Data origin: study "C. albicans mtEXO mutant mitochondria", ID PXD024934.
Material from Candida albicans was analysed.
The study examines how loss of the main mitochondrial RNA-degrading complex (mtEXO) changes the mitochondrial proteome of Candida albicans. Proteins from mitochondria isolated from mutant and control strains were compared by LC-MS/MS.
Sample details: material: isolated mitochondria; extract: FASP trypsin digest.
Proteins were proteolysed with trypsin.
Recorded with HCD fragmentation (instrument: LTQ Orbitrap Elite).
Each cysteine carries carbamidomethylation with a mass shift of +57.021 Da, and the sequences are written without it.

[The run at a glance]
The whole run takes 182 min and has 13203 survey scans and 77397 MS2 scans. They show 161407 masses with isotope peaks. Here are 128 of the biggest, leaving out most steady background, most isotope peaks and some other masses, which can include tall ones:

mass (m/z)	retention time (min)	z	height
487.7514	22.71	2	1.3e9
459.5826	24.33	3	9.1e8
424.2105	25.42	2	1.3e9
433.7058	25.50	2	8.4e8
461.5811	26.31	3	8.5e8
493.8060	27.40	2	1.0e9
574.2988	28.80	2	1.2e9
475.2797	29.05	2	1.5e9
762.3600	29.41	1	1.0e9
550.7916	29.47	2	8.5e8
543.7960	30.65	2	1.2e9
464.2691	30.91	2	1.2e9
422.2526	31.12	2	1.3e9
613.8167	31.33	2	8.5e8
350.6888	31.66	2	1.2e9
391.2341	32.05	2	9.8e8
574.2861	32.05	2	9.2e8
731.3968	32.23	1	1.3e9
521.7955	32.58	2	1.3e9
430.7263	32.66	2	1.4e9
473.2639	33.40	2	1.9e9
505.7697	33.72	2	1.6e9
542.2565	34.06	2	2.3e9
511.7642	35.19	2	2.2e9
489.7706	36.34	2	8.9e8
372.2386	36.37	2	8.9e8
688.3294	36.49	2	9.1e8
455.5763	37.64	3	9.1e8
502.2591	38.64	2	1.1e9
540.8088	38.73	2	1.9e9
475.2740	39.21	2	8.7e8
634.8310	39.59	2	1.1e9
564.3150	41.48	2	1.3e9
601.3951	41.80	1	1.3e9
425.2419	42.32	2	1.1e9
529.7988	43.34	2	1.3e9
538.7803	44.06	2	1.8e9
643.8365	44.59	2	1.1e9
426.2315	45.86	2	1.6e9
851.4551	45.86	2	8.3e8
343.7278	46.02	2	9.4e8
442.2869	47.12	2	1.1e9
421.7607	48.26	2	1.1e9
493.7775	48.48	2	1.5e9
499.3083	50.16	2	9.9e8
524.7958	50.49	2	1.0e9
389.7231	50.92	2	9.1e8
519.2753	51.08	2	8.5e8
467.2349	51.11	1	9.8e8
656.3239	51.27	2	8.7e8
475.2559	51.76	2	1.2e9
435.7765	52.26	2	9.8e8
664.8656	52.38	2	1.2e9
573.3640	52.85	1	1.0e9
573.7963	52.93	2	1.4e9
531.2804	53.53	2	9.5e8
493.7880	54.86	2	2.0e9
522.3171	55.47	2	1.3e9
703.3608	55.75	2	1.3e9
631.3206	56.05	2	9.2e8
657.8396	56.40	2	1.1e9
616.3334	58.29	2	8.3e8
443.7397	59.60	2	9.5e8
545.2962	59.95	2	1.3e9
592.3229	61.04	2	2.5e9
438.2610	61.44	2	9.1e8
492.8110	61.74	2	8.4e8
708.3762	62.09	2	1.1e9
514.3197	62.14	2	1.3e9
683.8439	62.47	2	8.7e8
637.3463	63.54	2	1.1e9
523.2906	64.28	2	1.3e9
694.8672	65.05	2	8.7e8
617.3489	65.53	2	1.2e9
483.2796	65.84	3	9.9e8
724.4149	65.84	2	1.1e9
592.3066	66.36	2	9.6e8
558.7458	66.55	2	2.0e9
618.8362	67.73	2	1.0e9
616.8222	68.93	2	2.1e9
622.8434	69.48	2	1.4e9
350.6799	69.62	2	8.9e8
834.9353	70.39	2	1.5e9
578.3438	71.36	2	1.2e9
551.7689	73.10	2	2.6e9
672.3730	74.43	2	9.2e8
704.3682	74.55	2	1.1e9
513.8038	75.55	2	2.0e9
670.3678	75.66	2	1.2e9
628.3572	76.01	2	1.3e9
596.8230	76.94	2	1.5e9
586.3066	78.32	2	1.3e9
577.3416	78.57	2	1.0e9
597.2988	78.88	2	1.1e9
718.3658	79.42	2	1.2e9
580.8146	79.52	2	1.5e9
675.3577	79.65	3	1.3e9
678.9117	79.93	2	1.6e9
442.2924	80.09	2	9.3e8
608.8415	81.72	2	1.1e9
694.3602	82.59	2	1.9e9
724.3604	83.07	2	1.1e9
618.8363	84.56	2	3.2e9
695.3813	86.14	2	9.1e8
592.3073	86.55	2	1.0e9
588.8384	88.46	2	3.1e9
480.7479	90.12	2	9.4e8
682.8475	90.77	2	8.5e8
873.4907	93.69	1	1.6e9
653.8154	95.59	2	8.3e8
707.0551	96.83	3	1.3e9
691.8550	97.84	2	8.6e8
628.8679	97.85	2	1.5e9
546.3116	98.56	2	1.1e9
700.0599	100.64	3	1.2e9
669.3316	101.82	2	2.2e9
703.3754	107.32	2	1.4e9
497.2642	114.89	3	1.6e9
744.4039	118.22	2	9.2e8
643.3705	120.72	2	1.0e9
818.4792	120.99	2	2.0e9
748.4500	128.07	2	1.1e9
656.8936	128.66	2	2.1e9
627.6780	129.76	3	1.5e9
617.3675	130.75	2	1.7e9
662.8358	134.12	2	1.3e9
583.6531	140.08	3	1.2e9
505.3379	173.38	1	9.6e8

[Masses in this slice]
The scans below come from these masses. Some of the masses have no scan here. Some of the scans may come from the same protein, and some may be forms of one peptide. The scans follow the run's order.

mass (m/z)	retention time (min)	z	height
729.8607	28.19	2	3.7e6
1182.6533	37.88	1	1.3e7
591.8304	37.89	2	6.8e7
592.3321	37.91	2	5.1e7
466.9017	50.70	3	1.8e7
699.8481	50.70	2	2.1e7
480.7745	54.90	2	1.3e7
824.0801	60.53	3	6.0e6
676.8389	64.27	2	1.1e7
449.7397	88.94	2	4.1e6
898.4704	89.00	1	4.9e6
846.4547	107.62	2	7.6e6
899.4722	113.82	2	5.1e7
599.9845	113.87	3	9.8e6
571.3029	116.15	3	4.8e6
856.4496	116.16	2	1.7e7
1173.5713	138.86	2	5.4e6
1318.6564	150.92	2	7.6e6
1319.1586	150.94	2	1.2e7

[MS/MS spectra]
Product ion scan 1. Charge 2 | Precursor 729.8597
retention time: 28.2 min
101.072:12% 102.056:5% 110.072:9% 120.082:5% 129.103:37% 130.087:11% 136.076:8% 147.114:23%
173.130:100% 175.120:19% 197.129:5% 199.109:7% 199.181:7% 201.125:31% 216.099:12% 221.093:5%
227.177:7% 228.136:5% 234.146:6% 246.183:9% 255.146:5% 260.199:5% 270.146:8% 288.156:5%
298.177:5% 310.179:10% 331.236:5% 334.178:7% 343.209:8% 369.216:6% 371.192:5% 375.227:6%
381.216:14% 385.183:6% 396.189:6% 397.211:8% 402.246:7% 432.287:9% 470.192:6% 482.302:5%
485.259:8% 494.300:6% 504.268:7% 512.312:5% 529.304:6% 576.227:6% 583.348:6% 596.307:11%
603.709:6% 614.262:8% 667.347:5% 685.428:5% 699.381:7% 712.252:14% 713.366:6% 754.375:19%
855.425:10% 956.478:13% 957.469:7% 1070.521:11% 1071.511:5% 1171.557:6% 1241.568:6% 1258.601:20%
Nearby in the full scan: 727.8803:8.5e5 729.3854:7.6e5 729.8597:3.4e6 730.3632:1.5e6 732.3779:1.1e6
Fragment annotation: 147.114 y1 +K, 310.179 y2 +Y, 381.216 y3 +A, 596.307 y5 +SQ, 667.347 y6 +A, 754.375 y7 +S, 855.425 y8 +T, 956.478 y9 +T, 1070.521 y10 +N, 1171.557 y11 +T, 1258.601 y12 +S, 201.125 b2 +TV, 288.156 b3 +S, 129.103 y1-H2O, 130.087 y1-NH3, 1241.568 y12-NH3, 270.146 b3-H2O, 371.192 b4-H2O, 173.130 a2, 216.099 TN internal, 101.072 immonium Q, 136.076 immonium Y
Plausible peptides:
  TVSTNTTSASQAYK	0.99
Source protein: Phosphatidylinositol 4,5-bisphosphate-binding protein (SLM2, A0A1D8PPT0)

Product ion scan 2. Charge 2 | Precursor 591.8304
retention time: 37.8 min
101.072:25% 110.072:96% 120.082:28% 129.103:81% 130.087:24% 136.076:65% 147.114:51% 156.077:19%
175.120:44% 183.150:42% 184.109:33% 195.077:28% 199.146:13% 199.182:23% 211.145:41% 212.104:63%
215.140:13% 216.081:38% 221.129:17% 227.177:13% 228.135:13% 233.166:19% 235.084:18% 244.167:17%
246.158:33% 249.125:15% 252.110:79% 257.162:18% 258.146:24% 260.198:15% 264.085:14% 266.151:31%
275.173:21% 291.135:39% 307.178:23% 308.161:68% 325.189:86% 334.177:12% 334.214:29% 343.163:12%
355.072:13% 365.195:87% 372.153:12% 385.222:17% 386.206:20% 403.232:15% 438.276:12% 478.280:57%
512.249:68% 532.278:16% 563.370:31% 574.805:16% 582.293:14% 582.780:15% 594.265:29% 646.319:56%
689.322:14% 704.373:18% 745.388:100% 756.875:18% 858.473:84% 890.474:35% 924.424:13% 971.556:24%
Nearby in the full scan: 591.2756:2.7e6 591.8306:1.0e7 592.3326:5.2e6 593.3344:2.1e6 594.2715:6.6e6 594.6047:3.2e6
Fragment annotation: 147.114 y1 +K, 275.173 y2 +Q, 403.232 y3 +Q, 532.278 y4 +E, 646.319 y5 +N, 745.388 y6 +V, 858.473 y7 +I, 971.556 y8 +L, 212.104 b2 +NP, 325.189 b3 +L, 438.276 b4 +I, 129.103 y1-H2O, 130.087 y1-NH3, 257.162 y2-H2O, 258.146 y2-NH3, 385.222 y3-H2O, 386.206 y3-NH3, 195.077 b2-NH3, 307.178 b3-H2O, 308.161 b3-NH3, 890.474 b8-H2O, 184.109 a2, 343.163 VNE internal, 372.153 NEQ internal, 101.072 immonium Q
Plausible peptides:
  NPLIVNEQQK	0.99
Source protein: Protein-transporting protein (SEC63, A0A1D8PSM6)

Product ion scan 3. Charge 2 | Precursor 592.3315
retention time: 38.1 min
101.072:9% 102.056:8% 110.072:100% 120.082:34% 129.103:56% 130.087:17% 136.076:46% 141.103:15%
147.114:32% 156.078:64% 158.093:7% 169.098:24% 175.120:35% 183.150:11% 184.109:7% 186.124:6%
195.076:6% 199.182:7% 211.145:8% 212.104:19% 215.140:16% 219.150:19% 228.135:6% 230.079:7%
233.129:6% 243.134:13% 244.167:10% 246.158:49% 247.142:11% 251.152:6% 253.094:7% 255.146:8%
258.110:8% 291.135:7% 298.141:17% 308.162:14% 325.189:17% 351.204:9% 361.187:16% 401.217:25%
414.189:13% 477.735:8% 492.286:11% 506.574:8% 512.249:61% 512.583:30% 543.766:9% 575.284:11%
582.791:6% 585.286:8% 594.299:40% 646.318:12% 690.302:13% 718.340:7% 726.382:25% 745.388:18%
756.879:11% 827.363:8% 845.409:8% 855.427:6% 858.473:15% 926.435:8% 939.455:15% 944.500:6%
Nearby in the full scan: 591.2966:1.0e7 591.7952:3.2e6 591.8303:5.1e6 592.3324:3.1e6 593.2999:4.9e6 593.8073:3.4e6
Fragment annotation: 147.114 y1 +K, 646.318 y5, 745.388 y6 +V, 858.473 y7 +I, 212.104 b2 +NP, 325.189 b3 +L, 129.103 y1-H2O, 130.087 y1-NH3, 195.076 b2-NH3, 308.162 b3-NH3, 184.109 a2, 101.072 immonium Q, 102.056 immonium E
Plausible peptides:
  NPLIVNEQQK at M+1	0.90
Source protein: Protein-transporting protein (SEC63, A0A1D8PSM6)

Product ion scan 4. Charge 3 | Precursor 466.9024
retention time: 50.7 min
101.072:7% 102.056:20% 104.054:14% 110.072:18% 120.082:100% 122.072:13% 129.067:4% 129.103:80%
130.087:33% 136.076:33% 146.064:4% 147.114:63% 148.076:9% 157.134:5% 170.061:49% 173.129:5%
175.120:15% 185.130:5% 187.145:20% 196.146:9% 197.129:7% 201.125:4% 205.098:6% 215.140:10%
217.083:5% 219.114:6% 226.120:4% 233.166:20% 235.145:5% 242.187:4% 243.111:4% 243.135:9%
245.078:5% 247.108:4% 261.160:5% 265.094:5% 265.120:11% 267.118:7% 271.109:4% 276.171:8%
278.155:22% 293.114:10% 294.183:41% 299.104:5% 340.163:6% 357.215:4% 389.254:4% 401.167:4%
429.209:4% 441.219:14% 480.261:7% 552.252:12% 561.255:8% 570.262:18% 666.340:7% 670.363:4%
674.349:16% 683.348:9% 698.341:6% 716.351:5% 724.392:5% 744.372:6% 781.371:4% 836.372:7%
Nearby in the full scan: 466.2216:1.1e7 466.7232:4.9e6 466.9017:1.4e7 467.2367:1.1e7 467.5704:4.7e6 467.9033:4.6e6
Fragment annotation: 147.114 y1 +K, 278.155 y2 +M, 441.219 y3 +Y, 570.262 y4 +E, 683.348 y5 +L, 429.209 y10³⁺, 242.187 b2 +LK, 357.215 b3 +D, 716.351 b6 +EET, 129.103 y1-H2O, 130.087 y1-NH3, 552.252 y4-H2O, 698.341 b6-H2O, 102.056 immonium E, 104.054 immonium M, 136.076 immonium Y
Plausible peptides:
  LKDEETLEYMK	0.99
Source protein: Protein-transporting protein (SEC63, A0A1D8PSM6)

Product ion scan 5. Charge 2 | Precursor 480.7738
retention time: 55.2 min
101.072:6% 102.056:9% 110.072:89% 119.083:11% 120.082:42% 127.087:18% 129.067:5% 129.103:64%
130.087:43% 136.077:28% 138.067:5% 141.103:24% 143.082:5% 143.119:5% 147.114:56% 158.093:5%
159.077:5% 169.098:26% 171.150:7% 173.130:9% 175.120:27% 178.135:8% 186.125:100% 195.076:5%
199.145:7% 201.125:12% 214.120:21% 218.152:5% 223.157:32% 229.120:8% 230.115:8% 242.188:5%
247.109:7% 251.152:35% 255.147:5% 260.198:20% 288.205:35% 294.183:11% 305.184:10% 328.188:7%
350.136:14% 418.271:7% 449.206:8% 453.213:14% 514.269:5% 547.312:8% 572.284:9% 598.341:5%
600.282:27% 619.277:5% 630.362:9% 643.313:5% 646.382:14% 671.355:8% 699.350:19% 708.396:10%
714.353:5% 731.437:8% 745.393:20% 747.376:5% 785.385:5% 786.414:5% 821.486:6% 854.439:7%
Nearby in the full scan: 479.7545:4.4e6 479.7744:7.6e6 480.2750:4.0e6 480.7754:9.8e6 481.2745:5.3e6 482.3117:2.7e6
Fragment annotation: 147.114 y1 +K, 260.198 y2 +I, 708.396 y6, 821.486 y7 +L, 251.152 b2 +HL, 453.213 b4 +SD, 600.282 b5 +F, 699.350 b6 +V, 129.103 y1-H2O, 130.087 y1-NH3, 242.188 y2-H2O, 223.157 a2, 572.284 a5, 671.355 a6, 350.136 SDF internal, 449.206 SDFV internal, 110.072 immonium H, 120.082 immonium F
Plausible peptides:
  HLSDFVIK at M+2	0.90
Source protein: Phosphatidylinositol 4,5-bisphosphate-binding protein (SLM2, A0A1D8PPT0)

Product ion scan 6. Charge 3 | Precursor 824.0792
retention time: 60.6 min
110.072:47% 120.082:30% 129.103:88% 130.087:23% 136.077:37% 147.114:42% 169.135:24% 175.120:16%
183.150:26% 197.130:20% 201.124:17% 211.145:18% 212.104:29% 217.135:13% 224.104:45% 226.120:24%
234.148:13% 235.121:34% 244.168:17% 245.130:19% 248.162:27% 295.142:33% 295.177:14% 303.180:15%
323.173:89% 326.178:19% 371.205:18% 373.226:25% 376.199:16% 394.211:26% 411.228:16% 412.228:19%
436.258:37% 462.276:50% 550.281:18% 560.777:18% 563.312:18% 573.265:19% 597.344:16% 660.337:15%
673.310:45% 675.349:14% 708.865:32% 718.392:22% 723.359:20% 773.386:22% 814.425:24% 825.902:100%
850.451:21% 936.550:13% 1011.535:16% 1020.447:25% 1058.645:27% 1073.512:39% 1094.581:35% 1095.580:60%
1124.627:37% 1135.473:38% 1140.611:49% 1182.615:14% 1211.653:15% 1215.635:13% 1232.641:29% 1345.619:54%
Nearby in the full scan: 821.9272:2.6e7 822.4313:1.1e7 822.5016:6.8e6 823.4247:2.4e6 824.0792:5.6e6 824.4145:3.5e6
Fragment annotation: 147.114 y1 +K, 234.148 y2 +S, 371.205 y3 +H, 573.265 y5 +SD, 773.386 y7 +TV, 1020.447 y9 +SC, 1135.473 y10 +D, 1345.619 y12 +PL, 673.310 y12²⁺, 129.103 b2²⁺ +KK, 597.344 b5 +DPQ, 1011.535 b9, 1124.627 b10 +L, 130.087 y1-NH3, 323.173 PQP internal, 110.072 immonium H
Plausible peptides:
  KKDPQPVMSLPLDSCTVSDHSK at M+1	0.99
Source protein: Phosphatidylinositol 4,5-bisphosphate-binding protein (SLM2, A0A1D8PPT0)

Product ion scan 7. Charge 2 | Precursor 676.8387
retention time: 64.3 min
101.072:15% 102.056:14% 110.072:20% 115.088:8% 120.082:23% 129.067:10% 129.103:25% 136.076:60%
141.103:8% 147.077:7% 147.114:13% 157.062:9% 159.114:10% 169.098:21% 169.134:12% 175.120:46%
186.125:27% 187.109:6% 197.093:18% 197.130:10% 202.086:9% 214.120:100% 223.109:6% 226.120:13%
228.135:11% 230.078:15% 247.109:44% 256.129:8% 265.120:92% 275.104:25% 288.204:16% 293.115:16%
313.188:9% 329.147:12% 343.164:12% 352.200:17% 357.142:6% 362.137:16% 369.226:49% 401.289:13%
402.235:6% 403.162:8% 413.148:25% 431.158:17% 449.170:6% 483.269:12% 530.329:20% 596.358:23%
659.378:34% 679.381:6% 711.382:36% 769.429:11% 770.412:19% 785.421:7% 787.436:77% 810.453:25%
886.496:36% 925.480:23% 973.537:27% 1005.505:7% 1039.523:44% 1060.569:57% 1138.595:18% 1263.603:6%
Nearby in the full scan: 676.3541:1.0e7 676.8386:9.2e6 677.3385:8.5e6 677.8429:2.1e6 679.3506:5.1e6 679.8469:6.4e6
Fragment annotation: 175.120 y1 +R, 288.204 y2 +I, 401.289 y3 +I, 530.329 y4 +E, 659.378 y5 +E, 787.436 y6 +Q, 886.496 y7 +V, 973.537 y8 +S, 1060.569 y9 +S, 293.115 b2 +EY, 769.429 y6-H2O, 770.412 y6-NH3, 275.104 b2-H2O, 362.137 b3-H2O, 449.170 b4-H2O, 102.056 a1, 265.120 a2, 159.114 SV-CO internal, 169.098 SV-H2O internal, 187.109 SV internal, 228.135 VQ internal, 101.072 immonium Q, 136.076 immonium Y
Plausible peptides:
  EYSSVQEEIIR	0.99
Source protein: Phosphatidylinositol 4,5-bisphosphate-binding protein (SLM2, A0A1D8PPT0)
Likely interfering peptide: VNVNDVDLNPPR (2+, m/z 676.35): 214.120 b2, 313.188 b3, 369.226 y3, 483.269 y4, 596.358 y5, 711.382 y6, 810.453 y7, 925.480 y8, 1039.523 y9, 1138.595 y10

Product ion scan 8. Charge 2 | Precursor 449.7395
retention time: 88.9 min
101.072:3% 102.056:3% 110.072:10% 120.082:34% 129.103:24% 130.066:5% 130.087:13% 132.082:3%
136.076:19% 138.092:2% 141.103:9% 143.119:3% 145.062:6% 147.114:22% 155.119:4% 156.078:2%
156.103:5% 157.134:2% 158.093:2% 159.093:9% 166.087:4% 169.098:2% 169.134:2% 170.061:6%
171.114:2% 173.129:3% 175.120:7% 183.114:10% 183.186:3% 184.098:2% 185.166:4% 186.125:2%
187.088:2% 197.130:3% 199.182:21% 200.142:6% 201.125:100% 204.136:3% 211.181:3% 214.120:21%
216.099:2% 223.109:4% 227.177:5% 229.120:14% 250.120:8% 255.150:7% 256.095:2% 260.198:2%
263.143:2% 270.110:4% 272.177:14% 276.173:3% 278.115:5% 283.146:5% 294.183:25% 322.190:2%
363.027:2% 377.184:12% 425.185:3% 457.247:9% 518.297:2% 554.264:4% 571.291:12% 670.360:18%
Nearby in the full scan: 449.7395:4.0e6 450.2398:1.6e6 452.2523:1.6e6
Fragment annotation: 147.114 y1 +K, 294.183 y2 +F, 457.247 y3 +Y, 571.291 y4 +N, 670.360 y5 +V, 229.120 b2 +DL, 129.103 y1-H2O, 130.087 y1-NH3, 276.173 y2-H2O, 554.264 y4-NH3, 201.125 a2, 186.125 VN-CO internal, 214.120 VN internal, 250.120 NY-CO internal, 278.115 NY internal, 377.184 VNY internal, 425.185 NYF internal, 120.082 immonium F, 136.076 immonium Y
Plausible peptides:
  DLVNYFK	0.98
Source protein: Phosphatidylinositol 4,5-bisphosphate-binding protein (SLM2, A0A1D8PPT0)

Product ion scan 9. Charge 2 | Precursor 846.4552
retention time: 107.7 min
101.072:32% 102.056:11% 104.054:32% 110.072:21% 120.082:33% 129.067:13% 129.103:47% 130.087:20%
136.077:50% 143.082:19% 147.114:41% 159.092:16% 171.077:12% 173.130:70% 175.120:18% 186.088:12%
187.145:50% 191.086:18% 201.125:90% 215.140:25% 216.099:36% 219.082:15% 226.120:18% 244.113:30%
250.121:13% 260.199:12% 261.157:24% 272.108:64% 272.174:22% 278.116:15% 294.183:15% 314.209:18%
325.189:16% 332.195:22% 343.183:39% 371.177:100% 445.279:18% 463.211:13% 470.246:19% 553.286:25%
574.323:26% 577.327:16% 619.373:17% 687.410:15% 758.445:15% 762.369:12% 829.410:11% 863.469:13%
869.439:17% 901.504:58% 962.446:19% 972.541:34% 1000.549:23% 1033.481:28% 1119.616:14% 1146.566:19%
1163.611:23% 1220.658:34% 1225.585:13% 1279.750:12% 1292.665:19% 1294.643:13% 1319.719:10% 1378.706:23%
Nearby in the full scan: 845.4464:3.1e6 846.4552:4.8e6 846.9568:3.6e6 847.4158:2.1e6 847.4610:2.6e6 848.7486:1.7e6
Fragment annotation: 147.114 y1 +K, 261.157 y2 +N, 332.195 y3 +A, 445.279 y4 +L, 574.323 y5 +E, 687.410 y6 +I, 758.445 y7 +A, 1000.549 y9 +NQ, 1163.611 y10 +Y, 1378.706 y12 +SQ, 201.125 b2 +SL, 314.209 b3 +I, 129.103 y1-H2O, 130.087 y1-NH3, 173.130 a2, 101.072 immonium Q, 102.056 immonium E, 136.077 immonium Y
Plausible peptides:
  SLISQYNQAIELANK	0.99
Source protein: Phosphatidylinositol 4,5-bisphosphate-binding protein (SLM2, A0A1D8PPT0)

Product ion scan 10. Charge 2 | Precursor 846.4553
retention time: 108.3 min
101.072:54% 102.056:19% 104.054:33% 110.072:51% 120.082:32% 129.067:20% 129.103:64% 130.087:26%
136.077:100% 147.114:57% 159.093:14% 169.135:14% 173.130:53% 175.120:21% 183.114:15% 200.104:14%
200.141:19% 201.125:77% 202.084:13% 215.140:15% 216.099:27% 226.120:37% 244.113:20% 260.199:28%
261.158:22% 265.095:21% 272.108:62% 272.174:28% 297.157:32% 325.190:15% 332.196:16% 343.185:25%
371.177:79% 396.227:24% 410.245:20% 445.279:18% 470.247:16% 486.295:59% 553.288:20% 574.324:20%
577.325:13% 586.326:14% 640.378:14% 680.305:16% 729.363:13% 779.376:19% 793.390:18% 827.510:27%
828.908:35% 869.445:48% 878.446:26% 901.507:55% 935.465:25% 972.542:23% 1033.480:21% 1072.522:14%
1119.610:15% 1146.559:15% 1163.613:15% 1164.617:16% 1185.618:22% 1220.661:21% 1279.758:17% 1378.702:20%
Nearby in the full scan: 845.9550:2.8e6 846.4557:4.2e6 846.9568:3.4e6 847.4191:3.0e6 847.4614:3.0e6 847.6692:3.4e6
Same precursor as scan 9. The peaks in common include that scan's b2, y1, y2, y3, y4, y5, y10 and y12.
Fragment annotation: 147.114 y1 +K, 261.158 y2 +N, 332.196 y3 +A, 445.279 y4 +L, 574.324 y5 +E, 1163.613 y10, 1378.702 y12 +SQ, 201.125 b2 +SL, 129.103 y1-H2O, 130.087 y1-NH3, 183.114 b2-H2O, 173.130 a2, 101.072 immonium Q, 102.056 immonium E, 136.077 immonium Y, 1164.617 y10 13C
Plausible peptides:
  SLISQYNQAIELANK	0.99
Source protein: Phosphatidylinositol 4,5-bisphosphate-binding protein (SLM2, A0A1D8PPT0)
Likely interfering peptide: VDEAHQVVLDVHDQAVNYQEQVGSQYSSIK (4+, m/z 847.17): 260.199 y2, 680.305 b6, 779.376 b7, 869.445 y8, 878.446 b8

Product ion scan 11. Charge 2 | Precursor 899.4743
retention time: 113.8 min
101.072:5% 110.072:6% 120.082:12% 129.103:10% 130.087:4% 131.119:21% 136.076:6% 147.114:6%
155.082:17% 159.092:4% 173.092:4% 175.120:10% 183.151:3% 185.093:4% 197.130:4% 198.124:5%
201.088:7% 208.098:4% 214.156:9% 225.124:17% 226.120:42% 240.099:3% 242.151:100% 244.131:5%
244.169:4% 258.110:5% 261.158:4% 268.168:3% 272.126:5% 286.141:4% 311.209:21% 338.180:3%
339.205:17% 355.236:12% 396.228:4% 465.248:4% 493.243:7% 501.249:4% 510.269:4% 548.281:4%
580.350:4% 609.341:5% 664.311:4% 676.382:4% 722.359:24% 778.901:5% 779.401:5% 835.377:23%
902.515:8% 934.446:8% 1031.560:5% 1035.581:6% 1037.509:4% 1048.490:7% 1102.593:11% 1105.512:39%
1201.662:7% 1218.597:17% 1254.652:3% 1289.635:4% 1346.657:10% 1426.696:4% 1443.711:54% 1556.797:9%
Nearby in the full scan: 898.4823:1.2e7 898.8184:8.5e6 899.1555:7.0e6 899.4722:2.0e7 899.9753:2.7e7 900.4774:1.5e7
Fragment annotation: 175.120 y1 +R, 338.180 y2 +Y, 501.249 y3 +Y, 664.311 y4 +Y, 835.377 y6 +GN, 934.446 y7 +V, 1048.490 y8 +N, 1105.512 y9 +G, 1218.597 y10 +I, 1289.635 y11 +A, 1346.657 y12 +G, 1443.711 y13 +P, 722.359 y13²⁺, 1556.797 y14 +L, 778.901 y14²⁺, 242.151 b2 +IQ, 355.236 b3 +L, 580.350 b6 +PGA, 1426.696 y13-NH3, 225.124 b2-NH3, 214.156 a2, 155.082 PG internal, 226.120 PGA internal, 268.168 LPG internal, 339.205 QLP internal, 396.228 QLPG internal, 510.269 PGAIGN internal, 101.072 immonium Q, 136.076 immonium Y, 779.401 y14²⁺ 13C
Plausible peptides:
  IQLPGAIGNVGNYYYR	0.99
Source protein: Protein-transporting protein (SEC63, A0A1D8PSM6)

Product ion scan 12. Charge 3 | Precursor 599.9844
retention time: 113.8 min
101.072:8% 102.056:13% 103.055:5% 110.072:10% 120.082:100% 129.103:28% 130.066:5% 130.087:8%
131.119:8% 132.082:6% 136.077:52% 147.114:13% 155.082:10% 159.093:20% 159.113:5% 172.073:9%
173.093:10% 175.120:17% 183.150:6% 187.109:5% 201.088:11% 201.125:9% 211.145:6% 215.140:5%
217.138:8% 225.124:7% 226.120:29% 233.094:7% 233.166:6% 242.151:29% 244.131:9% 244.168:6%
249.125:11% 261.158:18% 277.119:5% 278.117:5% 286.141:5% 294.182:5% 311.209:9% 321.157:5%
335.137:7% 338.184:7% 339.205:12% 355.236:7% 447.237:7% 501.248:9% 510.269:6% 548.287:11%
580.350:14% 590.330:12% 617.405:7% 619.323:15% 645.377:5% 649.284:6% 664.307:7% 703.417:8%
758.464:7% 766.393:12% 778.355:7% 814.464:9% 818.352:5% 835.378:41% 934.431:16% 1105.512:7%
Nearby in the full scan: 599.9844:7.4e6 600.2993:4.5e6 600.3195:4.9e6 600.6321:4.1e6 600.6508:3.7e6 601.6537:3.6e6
Same neutral mass as scan 11, in a different charge state and at about the same time. Shared peaks include that scan's b3, b6, y1, y2, y3, y4, y6 and y9.
Fragment annotation: 175.120 y1 +R, 338.184 y2 +Y, 501.248 y3 +Y, 664.307 y4 +Y, 778.355 y5 +N, 835.378 y6 +G, 1105.512 y9 +GNV, 242.151 b2 +IQ, 355.236 b3 +L, 580.350 b6 +PGA, 321.157 y2-NH3, 818.352 y6-NH3, 225.124 b2-NH3, 226.120 PGA internal, 335.137 GNY internal, 339.205 QLP internal, 510.269 PGAIGN internal, 101.072 immonium Q, 136.077 immonium Y
Plausible peptides:
  IQLPGAIGNVGNYYYR	0.99
Source protein: Protein-transporting protein (SEC63, A0A1D8PSM6)
Likely interfering peptide: FEDKEIGDVFATWNK (3+, m/z 600.30): 147.114 y1, 261.158 y2, 277.119 b2, 447.237 y3, 548.287 y4, 619.323 y5, 649.284 b5, 766.393 y6

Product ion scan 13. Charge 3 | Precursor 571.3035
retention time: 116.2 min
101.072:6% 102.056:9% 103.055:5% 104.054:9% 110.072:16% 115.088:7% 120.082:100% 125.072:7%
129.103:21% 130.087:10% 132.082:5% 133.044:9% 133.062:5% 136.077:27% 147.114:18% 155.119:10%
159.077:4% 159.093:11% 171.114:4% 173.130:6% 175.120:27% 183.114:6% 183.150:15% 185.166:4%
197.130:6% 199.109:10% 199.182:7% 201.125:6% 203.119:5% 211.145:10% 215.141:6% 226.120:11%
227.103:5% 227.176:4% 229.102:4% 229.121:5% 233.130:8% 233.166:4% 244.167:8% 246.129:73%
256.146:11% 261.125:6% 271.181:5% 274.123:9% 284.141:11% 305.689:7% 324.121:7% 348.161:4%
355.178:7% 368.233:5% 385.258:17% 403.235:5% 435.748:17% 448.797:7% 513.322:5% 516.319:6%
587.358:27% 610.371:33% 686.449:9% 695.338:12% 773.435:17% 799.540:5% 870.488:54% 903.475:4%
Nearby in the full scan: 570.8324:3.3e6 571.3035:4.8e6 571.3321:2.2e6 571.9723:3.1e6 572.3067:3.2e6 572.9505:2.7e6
Fragment annotation: 175.120 y1 +R, 385.258 y3 +PI, 513.322 y4 +Q, 610.371 y5 +P, 305.689 y5²⁺, 211.145 b2 +LP, 695.338 b6, 271.181 y2-NH3, 368.233 y3-NH3, 903.475 y7-NH3, 183.150 a2, 348.161 PYS internal, 101.072 immonium Q, 120.082 immonium F, 136.077 immonium Y
Plausible peptides:
  LPYSYAPYFPQPIR	0.90
Source protein: Protein-transporting protein (SEC63, A0A1D8PSM6)

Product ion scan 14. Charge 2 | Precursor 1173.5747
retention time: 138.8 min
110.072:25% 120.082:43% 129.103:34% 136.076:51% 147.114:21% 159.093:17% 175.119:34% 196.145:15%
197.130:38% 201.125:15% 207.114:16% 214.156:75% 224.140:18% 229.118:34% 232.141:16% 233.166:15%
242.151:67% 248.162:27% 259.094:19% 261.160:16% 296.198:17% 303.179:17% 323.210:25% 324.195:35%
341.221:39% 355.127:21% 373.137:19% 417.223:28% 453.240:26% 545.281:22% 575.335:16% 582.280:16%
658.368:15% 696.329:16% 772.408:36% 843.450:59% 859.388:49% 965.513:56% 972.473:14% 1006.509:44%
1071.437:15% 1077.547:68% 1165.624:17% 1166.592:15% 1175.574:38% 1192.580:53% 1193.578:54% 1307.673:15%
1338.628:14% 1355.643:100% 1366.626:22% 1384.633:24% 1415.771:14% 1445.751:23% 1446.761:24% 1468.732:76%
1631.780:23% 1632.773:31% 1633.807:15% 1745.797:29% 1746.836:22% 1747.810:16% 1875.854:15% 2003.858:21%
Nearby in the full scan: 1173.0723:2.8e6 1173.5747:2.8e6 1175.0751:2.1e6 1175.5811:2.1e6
Fragment annotation: 175.119 y1 +R, 232.141 y2 +G, 303.179 y3 +A, 417.223 y4 +N, 545.281 y5 +Q, 658.368 y6 +L, 772.408 y7 +N, 843.450 y8 +A, 1006.509 y9 +Y, 1077.547 y10 +A, 1192.580 y11 +D, 1355.643 y12 +Y, 1468.732 y13 +L, 1631.780 y14 +Y, 242.151 b2 +QL, 341.221 b3 +V, 1338.628 b11, 224.140 b2-H2O, 323.210 b3-H2O, 324.195 b3-NH3, 453.240 b4-NH3, 582.280 b5-NH3, 696.329 b6-NH3, 859.388 b7-NH3, 972.473 b8-NH3, 214.156 a2, 201.125 VE-CO internal, 229.118 VE internal, 259.094 EE internal, 355.127 EEN-H2O internal, 373.137 EEN internal, 136.076 immonium Y, 1193.578 y11 13C, 1632.773 y14 13C
Plausible peptides:
  QLVEENYLYDAYANLQNAGR at M+2	0.85
  QLVEEN(deam)YLYDAYANLQNAGR at M+1	0.10
Deamidation and a 13C precursor both add about 1 Da.
Source protein: Phosphatidylinositol 4,5-bisphosphate-binding protein (SLM2, A0A1D8PPT0)

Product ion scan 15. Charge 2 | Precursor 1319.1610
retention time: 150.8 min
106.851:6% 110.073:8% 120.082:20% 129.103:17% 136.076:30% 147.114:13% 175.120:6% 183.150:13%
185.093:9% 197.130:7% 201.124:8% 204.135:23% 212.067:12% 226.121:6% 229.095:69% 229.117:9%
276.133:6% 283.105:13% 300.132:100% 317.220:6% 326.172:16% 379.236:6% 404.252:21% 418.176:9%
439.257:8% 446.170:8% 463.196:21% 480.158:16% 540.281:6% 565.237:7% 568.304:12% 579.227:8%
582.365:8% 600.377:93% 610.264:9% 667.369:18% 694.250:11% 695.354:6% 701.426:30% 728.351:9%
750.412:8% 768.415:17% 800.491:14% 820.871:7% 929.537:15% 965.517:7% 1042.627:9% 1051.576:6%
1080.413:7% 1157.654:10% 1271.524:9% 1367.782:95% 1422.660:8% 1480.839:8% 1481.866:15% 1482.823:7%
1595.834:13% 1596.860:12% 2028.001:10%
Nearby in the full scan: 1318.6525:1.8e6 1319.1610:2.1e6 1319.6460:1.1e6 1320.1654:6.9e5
Fragment annotation: 147.114 y1 +K, 204.135 y2 +G, 317.220 y3 +I, 404.252 y4 +S, 600.377 y6 +PV, 701.426 y7 +T, 800.491 y8 +V, 929.537 y9 +E, 1042.627 y10 +L, 1157.654 y11 +D, 1367.782 y13 +PI, 229.095 b2 +NN, 300.132 b3 +A, 463.196 b4 +Y, 610.264 b5 +F, 129.103 y1-H2O, 582.365 y6-H2O, 212.067 b2-NH3, 283.105 b3-NH3, 446.170 b4-NH3, 197.130 PV internal, 201.124 VT internal, 229.117 DI internal, 326.172 DIP internal, 439.257 DIPI internal, 480.158 FGCD internal, 568.304 PIDLE internal, 667.369 PIDLEV internal, 120.082 immonium F, 136.076 immonium Y
Plausible peptides:
  NNAYFGCDVDIPIDLEVTPVSIGK at M+1	0.99
Source protein: Protein-transporting protein (SEC63, A0A1D8PSM6)

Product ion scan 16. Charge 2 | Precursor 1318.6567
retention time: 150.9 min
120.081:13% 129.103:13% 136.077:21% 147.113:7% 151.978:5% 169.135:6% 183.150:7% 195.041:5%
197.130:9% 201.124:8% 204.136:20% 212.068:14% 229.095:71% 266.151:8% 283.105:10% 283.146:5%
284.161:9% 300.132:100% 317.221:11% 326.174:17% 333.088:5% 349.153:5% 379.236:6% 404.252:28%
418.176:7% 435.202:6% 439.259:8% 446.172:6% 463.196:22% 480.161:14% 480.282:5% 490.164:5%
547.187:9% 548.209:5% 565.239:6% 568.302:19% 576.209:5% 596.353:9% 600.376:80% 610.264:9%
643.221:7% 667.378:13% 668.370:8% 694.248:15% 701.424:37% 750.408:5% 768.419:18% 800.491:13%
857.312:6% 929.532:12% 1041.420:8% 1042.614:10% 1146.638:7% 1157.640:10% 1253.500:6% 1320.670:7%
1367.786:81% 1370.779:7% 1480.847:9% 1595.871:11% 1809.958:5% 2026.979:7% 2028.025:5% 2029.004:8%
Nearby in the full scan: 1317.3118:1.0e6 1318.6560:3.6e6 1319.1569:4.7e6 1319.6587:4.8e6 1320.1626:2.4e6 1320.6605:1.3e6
Fragment annotation: 147.113 y1 +K, 204.136 y2 +G, 317.221 y3 +I, 404.252 y4 +S, 600.376 y6 +PV, 701.424 y7 +T, 800.491 y8 +V, 929.532 y9 +E, 1042.614 y10 +L, 1157.640 y11 +D, 1367.786 y13 +PI, 229.095 b2 +NN, 300.132 b3 +A, 463.196 b4 +Y, 610.264 b5 +F, 1041.420 b9, 129.103 y1-H2O, 212.068 b2-NH3, 283.105 b3-NH3, 446.172 b4-NH3, 435.202 a4, 169.135 PV-CO internal, 197.130 PV internal, 201.124 VT internal, 266.151 PVS-H2O internal, 284.161 PVS internal, 326.174 DIP internal, 333.088 GCD internal, 349.153 NAY internal, 439.259 DIPI internal, 490.164 CDVD internal, 568.302 PIDLE internal, 120.081 immonium F, 136.077 immonium Y
Plausible peptides:
  NNAYFGCDVDIPIDLEVTPVSIGK	0.99
Source protein: Protein-transporting protein (SEC63, A0A1D8PSM6)

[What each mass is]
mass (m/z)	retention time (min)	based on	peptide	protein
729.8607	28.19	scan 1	TVSTNTTSASQAYK	SLM2
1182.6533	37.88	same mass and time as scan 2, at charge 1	NPLIVNEQQK	SEC63
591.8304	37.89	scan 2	NPLIVNEQQK	SEC63
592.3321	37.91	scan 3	NPLIVNEQQK at M+1	SEC63
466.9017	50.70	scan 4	LKDEETLEYMK	SEC63
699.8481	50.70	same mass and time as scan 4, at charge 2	LKDEETLEYMK	SEC63
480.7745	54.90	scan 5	HLSDFVIK at M+2	SLM2
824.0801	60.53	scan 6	KKDPQPVMSLPLDSCTVSDHSK at M+1	SLM2
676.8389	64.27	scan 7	EYSSVQEEIIR	SLM2
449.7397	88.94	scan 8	DLVNYFK	SLM2
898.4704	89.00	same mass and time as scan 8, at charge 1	DLVNYFK	SLM2
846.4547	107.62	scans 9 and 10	SLISQYNQAIELANK	SLM2
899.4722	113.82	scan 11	IQLPGAIGNVGNYYYR	SEC63
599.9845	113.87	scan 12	IQLPGAIGNVGNYYYR	SEC63
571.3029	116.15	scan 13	LPYSYAPYFPQPIR	SEC63
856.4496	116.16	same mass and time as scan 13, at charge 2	LPYSYAPYFPQPIR	SEC63
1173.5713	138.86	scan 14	QLVEENYLYDAYANLQNAGR at M+2	SLM2
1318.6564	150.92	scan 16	NNAYFGCDVDIPIDLEVTPVSIGK	SEC63
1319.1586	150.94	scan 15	NNAYFGCDVDIPIDLEVTPVSIGK at M+1	SEC63

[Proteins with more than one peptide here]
- Scans 1, 5, 6, 7, 8, 9, 10 and 14: 7 peptides of Phosphatidylinositol 4,5-bisphosphate-binding protein (SLM2, A0A1D8PPT0). These scans cover residues 14-31, 145-159, 196-215, 295-302, 348-369 and 471-484 of its 798 residues.
- Scans 2, 3, 4, 11, 12, 13, 15 and 16: 5 peptides of Protein-transporting protein (SEC63, A0A1D8PSM6). These scans cover residues 466-486, 488-501, 553-568 and 573-596 of its 673 residues.